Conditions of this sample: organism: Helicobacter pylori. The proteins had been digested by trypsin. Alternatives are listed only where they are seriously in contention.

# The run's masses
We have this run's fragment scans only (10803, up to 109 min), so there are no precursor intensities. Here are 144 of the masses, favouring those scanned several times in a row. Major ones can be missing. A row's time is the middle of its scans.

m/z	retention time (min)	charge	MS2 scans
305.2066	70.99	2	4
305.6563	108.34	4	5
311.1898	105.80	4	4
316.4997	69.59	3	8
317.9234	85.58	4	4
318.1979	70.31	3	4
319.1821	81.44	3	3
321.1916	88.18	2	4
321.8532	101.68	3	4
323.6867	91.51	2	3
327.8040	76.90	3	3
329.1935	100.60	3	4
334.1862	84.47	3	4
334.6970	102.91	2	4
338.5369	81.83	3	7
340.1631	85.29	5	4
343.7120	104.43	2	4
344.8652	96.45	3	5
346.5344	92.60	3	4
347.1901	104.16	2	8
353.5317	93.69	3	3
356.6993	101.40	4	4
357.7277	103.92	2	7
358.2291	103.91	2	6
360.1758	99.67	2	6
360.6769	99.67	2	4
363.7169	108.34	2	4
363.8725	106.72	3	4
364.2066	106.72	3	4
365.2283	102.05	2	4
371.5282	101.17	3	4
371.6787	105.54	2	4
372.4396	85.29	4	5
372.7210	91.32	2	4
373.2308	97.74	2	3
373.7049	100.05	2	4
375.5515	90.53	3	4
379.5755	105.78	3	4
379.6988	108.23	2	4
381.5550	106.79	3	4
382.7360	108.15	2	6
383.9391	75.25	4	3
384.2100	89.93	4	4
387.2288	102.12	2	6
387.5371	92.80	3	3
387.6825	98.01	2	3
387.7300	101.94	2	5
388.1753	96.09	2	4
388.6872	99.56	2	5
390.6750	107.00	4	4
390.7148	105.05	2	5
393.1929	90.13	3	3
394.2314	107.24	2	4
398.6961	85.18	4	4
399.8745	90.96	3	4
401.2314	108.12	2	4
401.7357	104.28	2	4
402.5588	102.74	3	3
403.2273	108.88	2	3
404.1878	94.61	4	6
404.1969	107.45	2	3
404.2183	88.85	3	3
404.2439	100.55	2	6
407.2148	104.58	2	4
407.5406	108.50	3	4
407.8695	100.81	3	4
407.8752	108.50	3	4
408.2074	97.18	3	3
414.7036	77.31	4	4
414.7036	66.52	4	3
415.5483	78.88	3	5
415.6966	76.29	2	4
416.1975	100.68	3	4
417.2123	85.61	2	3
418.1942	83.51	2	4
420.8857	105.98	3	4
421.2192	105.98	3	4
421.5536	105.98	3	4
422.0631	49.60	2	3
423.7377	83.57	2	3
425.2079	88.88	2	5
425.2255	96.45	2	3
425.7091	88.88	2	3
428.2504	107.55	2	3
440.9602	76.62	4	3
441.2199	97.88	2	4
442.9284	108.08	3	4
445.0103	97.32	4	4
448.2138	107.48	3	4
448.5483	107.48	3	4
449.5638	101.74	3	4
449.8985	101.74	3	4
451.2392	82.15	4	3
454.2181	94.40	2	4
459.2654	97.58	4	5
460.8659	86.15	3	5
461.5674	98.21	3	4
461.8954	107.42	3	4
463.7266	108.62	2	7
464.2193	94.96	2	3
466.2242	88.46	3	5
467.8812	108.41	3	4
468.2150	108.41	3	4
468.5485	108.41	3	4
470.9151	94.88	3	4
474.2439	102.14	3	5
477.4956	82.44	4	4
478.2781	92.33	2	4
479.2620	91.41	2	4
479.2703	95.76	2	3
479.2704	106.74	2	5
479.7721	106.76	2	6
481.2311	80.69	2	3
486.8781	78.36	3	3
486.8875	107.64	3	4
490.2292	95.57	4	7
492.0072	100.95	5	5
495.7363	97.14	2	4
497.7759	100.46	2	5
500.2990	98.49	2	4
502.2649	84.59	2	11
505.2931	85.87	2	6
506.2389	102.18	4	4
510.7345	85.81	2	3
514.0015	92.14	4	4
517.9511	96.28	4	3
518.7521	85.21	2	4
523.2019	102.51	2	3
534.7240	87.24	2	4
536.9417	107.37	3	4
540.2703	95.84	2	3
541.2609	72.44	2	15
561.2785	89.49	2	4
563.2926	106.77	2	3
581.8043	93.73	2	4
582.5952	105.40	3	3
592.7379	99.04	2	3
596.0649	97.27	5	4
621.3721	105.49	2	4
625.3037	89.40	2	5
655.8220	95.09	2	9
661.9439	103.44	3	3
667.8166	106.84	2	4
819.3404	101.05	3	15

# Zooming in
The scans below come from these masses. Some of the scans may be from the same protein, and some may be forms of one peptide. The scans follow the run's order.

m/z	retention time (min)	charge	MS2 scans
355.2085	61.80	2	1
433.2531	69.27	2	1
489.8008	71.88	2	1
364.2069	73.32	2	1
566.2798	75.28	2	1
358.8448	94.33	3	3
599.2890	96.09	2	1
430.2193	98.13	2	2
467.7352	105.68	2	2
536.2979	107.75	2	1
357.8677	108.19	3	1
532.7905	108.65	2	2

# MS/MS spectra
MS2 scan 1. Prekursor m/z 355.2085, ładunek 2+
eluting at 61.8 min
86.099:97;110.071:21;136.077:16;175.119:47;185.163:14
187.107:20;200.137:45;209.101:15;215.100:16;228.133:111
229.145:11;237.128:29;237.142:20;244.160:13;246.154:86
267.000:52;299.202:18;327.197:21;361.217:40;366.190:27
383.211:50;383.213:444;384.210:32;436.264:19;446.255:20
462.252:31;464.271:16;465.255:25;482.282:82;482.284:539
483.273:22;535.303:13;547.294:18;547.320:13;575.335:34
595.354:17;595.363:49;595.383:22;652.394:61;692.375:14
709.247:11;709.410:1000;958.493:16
Assigned peaks: 175.119 y1 +R | 246.154 y2 +A | 383.213 y3 +H | 482.284 y4 +V | 595.363 y5 +I | 652.394 y6 +G | 228.133 b3 +GGI | 327.197 b4 +V | 464.271 b5 +H | 535.303 b6 +A | 366.190 y3-NH3 | 465.255 y4-NH3 | 446.255 b5-H2O | 200.137 a3 | 436.264 a5 | 709.410 parent | 86.099 L/I immonium | 110.071 H immonium
Leading candidate: GGIVHAR
Probability correct: 0.99
Protein: Acetone carboxylase subunit alpha (B0X69_01210, A0A0B2EK84)

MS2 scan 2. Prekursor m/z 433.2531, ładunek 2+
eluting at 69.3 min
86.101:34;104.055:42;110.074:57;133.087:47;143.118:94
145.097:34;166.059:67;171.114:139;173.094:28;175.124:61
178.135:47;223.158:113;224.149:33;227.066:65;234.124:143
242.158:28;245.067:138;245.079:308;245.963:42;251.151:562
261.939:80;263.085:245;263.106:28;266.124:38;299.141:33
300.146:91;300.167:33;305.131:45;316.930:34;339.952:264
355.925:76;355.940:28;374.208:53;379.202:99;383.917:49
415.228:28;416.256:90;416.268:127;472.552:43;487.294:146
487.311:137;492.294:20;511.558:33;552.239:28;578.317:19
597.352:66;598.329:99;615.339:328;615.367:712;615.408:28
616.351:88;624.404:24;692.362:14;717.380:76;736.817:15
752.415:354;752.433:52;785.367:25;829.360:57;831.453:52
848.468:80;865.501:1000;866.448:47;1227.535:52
Assigned peaks: 374.208 y3 +QAR | 487.294 y4 +I | 615.367 y5 +Q | 752.415 y6 +H | 251.151 b2 +LH | 379.202 b3 +Q | 492.294 b4 +I | 598.329 y5-NH3 | 223.158 a2 | 865.501 parent | 110.074 H immonium
Leading candidate: LHQIQAR
Probability correct: 0.90
Protein: Trigger factor (tig, P56420)

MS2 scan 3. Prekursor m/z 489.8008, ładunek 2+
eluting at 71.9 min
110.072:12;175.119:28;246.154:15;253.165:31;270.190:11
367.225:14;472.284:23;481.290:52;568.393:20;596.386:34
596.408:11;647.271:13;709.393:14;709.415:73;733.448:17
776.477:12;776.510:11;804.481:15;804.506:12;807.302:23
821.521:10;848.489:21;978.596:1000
Relative to scan 1, this peptide measures about 269.18 Da heavier. Shared peaks include that scan's y1 and y2. Shifted by that mass: scan 1's b4 to 596.386 (b6 here), b5 to 733.448 (b7 here), b6 to 804.481 (b8 here).
Assigned peaks: 175.119 y1 +R | 246.154 y2 +A | 709.415 y7 | 270.190 b2 +LR | 596.386 b6 | 733.448 b7 +H | 367.225 b7^2+ | 804.481 b8 +A | 848.489 y8-NH3 | 253.165 b2-NH3 | 568.393 a6 | 481.290 parent-NH3^2+ | 978.596 parent | 110.072 H immonium
Leading candidate: LRGGIVHAR
Probability correct: 0.99
Protein: Acetone carboxylase subunit alpha (B0X69_01210, A0A0B2EK84)

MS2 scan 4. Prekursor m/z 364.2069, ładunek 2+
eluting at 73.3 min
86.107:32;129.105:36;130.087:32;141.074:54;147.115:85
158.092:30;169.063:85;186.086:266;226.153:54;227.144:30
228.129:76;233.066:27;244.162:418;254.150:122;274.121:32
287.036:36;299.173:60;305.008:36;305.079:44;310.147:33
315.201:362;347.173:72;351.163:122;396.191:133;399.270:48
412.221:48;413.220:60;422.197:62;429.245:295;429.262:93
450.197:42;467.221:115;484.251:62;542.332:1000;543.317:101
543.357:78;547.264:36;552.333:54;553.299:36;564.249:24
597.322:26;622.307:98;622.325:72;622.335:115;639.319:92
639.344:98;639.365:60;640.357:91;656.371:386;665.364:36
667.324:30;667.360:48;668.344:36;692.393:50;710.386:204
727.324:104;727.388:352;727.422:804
Assigned peaks: 147.115 y1 +K | 244.162 y2 +P | 315.201 y3 +A | 429.245 y4 +N | 542.332 y5 +L | 656.371 y6 +N | 186.086 b2 +AN | 299.173 b3 +L | 413.220 b4 +N | 484.251 b5 +A | 130.087 y1-NH3 | 226.153 y2-H2O | 412.221 y4-NH3 | 639.344 y6-NH3 | 169.063 b2-NH3 | 396.191 b4-NH3 | 467.221 b5-NH3 | 158.092 a2
Leading candidate: ANLNAPK
Probability correct: 0.99
Protein: Large ribosomal subunit protein bL35 (rpmI, P66269)

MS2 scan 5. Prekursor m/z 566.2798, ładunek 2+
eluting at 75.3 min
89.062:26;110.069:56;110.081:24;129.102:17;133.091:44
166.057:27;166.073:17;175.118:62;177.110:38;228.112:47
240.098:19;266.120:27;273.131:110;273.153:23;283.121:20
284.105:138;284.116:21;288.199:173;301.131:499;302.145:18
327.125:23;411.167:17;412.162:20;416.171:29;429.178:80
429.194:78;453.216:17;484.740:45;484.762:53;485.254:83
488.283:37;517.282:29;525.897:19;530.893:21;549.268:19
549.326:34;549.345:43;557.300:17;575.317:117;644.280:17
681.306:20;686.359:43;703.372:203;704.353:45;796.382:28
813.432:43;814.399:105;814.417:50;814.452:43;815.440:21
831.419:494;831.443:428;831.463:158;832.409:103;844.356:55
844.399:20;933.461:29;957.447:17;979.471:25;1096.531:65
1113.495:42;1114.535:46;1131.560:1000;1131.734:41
Assigned peaks: 175.118 y1 +R | 288.199 y2 +I | 488.283 y4 +AE | 575.317 y5 +S | 703.372 y6 +Q | 831.443 y7 +Q | 484.740 y8^2+ +H | 301.131 b2 +YH | 429.194 b3 +Q | 644.280 b5 +QS | 844.356 b7 +AE | 957.447 b8 +I | 557.300 y5-H2O | 686.359 y6-NH3 | 813.432 y7-H2O | 814.399 y7-NH3 | 283.121 b2-H2O | 412.162 b3-NH3 | 273.131 a2 | 1131.560 parent | 110.069 H immonium
Leading candidate: YHQQSAEIR
Probability correct: 0.99
Protein: 5'-nucleotidase, lipoprotein e(P4) family (HGK51_06145, A0ABD7CDB6)

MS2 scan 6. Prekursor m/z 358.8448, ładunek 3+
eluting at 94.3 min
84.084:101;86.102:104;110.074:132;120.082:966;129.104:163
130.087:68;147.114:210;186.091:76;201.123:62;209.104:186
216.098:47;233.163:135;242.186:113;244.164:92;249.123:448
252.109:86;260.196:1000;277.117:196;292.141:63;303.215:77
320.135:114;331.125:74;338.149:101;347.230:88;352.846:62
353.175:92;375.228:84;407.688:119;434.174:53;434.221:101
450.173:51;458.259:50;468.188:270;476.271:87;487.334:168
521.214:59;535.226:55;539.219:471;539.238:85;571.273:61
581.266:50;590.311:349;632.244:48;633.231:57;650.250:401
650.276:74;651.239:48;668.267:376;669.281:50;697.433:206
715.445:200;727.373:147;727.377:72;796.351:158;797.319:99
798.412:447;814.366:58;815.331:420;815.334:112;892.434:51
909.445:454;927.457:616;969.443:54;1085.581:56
Assigned peaks: 147.114 y1 +K | 260.196 y2 +L | 375.228 y3 +D | 476.271 y4 +T | 590.311 y5 +N | 727.373 y6 +H | 798.412 y7 +A | 927.457 y8 +E | 277.117 b2 +FE | 815.331 b7 | 130.087 y1-NH3 | 242.186 y2-H2O | 458.259 y4-H2O | 909.445 y8-H2O | 797.319 b7-H2O | 249.123 a2 | 352.846 parent-H2O^3+ | 353.175 parent-NH3^3+ | 209.104 int AH | 216.098 int NT | 252.109 int HN | 331.125 int NTD | 110.074 H immonium | 120.082 F immonium
Leading candidate: FEAHNTDLK
Probability correct: 0.99
Protein: Acetone carboxylase subunit alpha (B0X69_01210, A0A0B2EK84)

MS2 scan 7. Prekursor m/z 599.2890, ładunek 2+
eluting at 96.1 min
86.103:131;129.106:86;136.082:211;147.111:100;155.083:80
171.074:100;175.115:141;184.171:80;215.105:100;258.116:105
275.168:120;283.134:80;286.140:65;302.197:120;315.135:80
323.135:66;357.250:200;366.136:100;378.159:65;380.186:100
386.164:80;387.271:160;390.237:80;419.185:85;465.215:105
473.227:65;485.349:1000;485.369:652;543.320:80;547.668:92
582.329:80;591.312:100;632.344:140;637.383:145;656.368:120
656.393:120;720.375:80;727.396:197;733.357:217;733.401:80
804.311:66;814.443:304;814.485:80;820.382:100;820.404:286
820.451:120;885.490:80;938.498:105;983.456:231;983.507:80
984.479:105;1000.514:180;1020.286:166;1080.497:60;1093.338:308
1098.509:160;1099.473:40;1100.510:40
Assigned peaks: 147.111 y1 +K | 390.237 y4 +ATA | 632.344 y6 +NQ | 820.404 y8 +ST | 1098.509 y10 +DY | 215.105 b2 +VD | 378.159 b3 +Y | 1080.497 y10-H2O
Leading candidate: VDYSTNQATAK
Probability correct: 0.75
Protein: LPP20 lipoprotein (lpp20, P0A0V0), if the peptide is right

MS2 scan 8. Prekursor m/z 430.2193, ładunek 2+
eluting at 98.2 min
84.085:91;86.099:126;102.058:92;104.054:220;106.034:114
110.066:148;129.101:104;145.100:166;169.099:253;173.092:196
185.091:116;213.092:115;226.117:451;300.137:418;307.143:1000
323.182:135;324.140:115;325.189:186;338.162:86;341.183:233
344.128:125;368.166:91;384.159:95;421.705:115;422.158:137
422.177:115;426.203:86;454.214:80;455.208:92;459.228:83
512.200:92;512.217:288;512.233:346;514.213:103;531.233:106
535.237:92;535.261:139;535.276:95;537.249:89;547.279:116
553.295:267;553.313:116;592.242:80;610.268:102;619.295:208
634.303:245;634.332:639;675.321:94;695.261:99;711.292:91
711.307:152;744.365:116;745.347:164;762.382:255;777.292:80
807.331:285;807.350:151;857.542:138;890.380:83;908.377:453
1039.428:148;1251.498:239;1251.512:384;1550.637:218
Assigned peaks: 307.143 y2 +C[Carbamidomethyl]K | 422.177 y3 +D | 535.261 y4 +L | 634.332 y5 +V | 762.382 y6 +Q | 226.117 b2 +PQ | 325.189 b3 +V | 553.295 b5 +LD | 129.101 y1-H2O | 744.365 y6-H2O | 745.347 y6-NH3 | 421.705 parent-NH3^2+ | 86.099 L/I immonium
Leading candidate: PQVLDC[Carbamidomethyl]K
Probability correct: 0.98
Protein: Elongation factor Ts (tsf, P55975)

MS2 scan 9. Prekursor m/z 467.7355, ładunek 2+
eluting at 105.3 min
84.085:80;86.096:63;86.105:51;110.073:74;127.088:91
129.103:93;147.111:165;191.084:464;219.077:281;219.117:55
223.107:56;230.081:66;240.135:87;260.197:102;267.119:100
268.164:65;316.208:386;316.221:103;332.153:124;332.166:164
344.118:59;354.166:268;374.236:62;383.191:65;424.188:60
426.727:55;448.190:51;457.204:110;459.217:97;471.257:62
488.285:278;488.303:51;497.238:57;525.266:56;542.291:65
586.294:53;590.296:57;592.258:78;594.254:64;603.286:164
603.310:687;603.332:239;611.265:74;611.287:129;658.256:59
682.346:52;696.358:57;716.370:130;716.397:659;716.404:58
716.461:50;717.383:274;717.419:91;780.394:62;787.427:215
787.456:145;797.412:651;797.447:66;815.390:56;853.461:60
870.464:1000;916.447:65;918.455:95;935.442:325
Assigned peaks: 147.111 y1 +K | 260.197 y2 +L | 374.236 y3 +N | 488.285 y4 +N | 603.310 y5 +D | 716.397 y6 +L | 787.427 y7 +A | 219.077 b2 +M[Oxidation]A | 332.166 b3 +L | 129.103 y1-H2O | 471.257 y4-NH3 | 586.294 y5-NH3 | 268.164 b3-CH4SO | 383.191 b4-CH4SO | 497.238 b5-CH4SO | 658.256 b6-NH3 | 191.084 a2 | 459.217 parent-NH3^2+ | 344.118 int DNN | 457.204 int LDNN | 86.096 L/I immonium
Leading candidate: M[Oxidation]ALDNNLK
Probability correct: 0.99
Protein: 5'-nucleotidase, lipoprotein e(P4) family (HGK51_06145, A0ABD7CDB6)

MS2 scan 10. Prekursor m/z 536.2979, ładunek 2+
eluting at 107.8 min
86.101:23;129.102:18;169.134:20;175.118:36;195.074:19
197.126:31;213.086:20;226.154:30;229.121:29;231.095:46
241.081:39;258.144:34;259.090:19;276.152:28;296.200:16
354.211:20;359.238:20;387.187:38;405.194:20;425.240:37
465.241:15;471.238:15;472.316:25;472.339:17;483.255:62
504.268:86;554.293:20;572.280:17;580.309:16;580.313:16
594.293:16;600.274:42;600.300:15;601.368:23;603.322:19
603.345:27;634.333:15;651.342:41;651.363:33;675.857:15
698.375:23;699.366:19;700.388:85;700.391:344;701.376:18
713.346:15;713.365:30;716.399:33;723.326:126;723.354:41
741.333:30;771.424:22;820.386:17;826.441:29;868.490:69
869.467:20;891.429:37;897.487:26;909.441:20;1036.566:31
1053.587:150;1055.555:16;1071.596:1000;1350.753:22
Assigned peaks: 175.118 y1 +R | 359.238 y3 +LA | 472.316 y4 +I | 601.368 y5 +E | 716.399 y6 +D | 471.238 b4 | 600.274 b5 +E | 713.365 b6 +I | 826.441 b7 +L | 897.487 b8 +A | 698.375 y6-H2O | 699.366 y6-NH3 | 572.280 a5 | 1071.596 parent
Leading candidate: QARDEILAR
Probability correct: 0.90
Protein: Acetone carboxylase subunit alpha (B0X69_01210, A0A0B2EK84)

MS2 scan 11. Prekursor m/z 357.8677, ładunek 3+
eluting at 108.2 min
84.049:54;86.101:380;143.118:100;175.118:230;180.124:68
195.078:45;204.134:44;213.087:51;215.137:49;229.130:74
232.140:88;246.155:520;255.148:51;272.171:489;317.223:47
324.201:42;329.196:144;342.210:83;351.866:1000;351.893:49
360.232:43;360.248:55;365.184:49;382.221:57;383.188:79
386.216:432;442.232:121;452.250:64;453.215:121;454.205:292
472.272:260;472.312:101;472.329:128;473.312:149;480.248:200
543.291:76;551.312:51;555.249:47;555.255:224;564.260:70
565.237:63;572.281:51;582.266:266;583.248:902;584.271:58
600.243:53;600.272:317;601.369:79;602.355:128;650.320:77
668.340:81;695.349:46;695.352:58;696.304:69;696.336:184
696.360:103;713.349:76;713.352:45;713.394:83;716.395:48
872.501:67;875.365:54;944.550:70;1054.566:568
Same neutral mass as scan 10, in a different charge state and at about the same time. The peaks in common include scan 10's b5, b6, y1, y5 and y6.
Assigned peaks: 175.118 y1 +R | 246.155 y2 +A | 180.124 y3^2+ +L | 472.329 y4 +I | 601.369 y5 +E | 716.395 y6 +D | 872.501 y7 +R | 472.272 y8^2+ +A | 600.272 b5 | 713.352 b6 +I | 229.130 y2-NH3 | 342.210 y3-NH3 | 453.215 b4-H2O | 454.205 b4-NH3 | 582.266 b5-H2O | 583.248 b5-NH3 | 695.349 b6-H2O | 696.336 b6-NH3 | 572.281 a5 | 351.866 parent-H2O^3+
Leading candidate: QARDEILAR
Probability correct: 0.99
Protein: Acetone carboxylase subunit alpha (B0X69_01210, A0A0B2EK84)

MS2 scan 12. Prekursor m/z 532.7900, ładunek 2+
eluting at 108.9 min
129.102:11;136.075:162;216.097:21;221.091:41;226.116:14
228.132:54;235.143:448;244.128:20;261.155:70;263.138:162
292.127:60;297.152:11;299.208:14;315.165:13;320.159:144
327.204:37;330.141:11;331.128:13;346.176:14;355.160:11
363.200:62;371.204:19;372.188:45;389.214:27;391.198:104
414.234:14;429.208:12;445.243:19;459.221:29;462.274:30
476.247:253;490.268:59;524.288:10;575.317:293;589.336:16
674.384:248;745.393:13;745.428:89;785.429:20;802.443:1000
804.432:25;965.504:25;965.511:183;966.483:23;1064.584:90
Assigned peaks: 261.155 y2 +NK | 389.214 y3 +Q | 476.247 y4 +S | 575.317 y5 +V | 674.384 y6 +V | 745.428 y7 +A | 802.443 y8 +G | 965.504 y9 +Y | 263.138 b2 +VY | 320.159 b3 +G | 391.198 b4 +A | 490.268 b5 +V | 589.336 b6 +V | 804.432 b8 +SQ | 129.102 y1-H2O | 244.128 y2-NH3 | 371.204 y3-H2O | 372.188 y3-NH3 | 459.221 y4-NH3 | 785.429 y8-NH3 | 235.143 a2 | 363.200 a4 | 462.274 a5 | 216.097 int SQ | 221.091 int YG | 292.127 int YGA | 315.165 int VSQ | 327.204 int GAVV | 330.141 int SQN | 414.234 int VVSQ | 429.208 int VSQN | 136.075 Y immonium
Leading candidate: VYGAVVSQNK
Probability correct: 0.99
Protein: Acetone carboxylase subunit alpha (B0X69_01210, A0A0B2EK84)

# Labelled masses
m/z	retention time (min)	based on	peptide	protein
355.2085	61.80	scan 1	GGIVHAR	Acetone carboxylase subunit alpha (A0A0B2EK84)
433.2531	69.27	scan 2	LHQIQAR	tig
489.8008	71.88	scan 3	LRGGIVHAR	Acetone carboxylase subunit alpha (A0A0B2EK84)
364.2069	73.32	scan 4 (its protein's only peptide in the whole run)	ANLNAPK	rpmI (rests on one peptide)
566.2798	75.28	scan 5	YHQQSAEIR	5'-nucleotidase, lipoprotein e(P4) family (A0ABD7CDB6)
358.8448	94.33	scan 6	FEAHNTDLK	Acetone carboxylase subunit alpha (A0A0B2EK84)
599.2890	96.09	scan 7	VDYSTNQATAK (uncertain)	lpp20, if the peptide is right
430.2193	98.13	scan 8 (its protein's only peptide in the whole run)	PQVLDC[Carbamidomethyl]K	tsf (rests on one peptide)
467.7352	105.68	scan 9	M[Oxidation]ALDNNLK	5'-nucleotidase, lipoprotein e(P4) family (A0ABD7CDB6)
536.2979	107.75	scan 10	QARDEILAR	Acetone carboxylase subunit alpha (A0A0B2EK84)
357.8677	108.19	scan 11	QARDEILAR	Acetone carboxylase subunit alpha (A0A0B2EK84)
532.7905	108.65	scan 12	VYGAVVSQNK	Acetone carboxylase subunit alpha (A0A0B2EK84)

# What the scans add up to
- Scans 1, 3, 6, 10, 11 and 12: 5 peptides of Acetone carboxylase subunit alpha (B0X69_01210, A0A0B2EK84). These scans cover residues 13-21, 51-59, 547-555 and 644-653 of its 765 residues.
- Scans 5 and 9: 2 peptides of 5'-nucleotidase, lipoprotein e(P4) family (HGK51_06145, A0ABD7CDB6). These scans cover residues 34-42 and 54-61 of its 245 residues.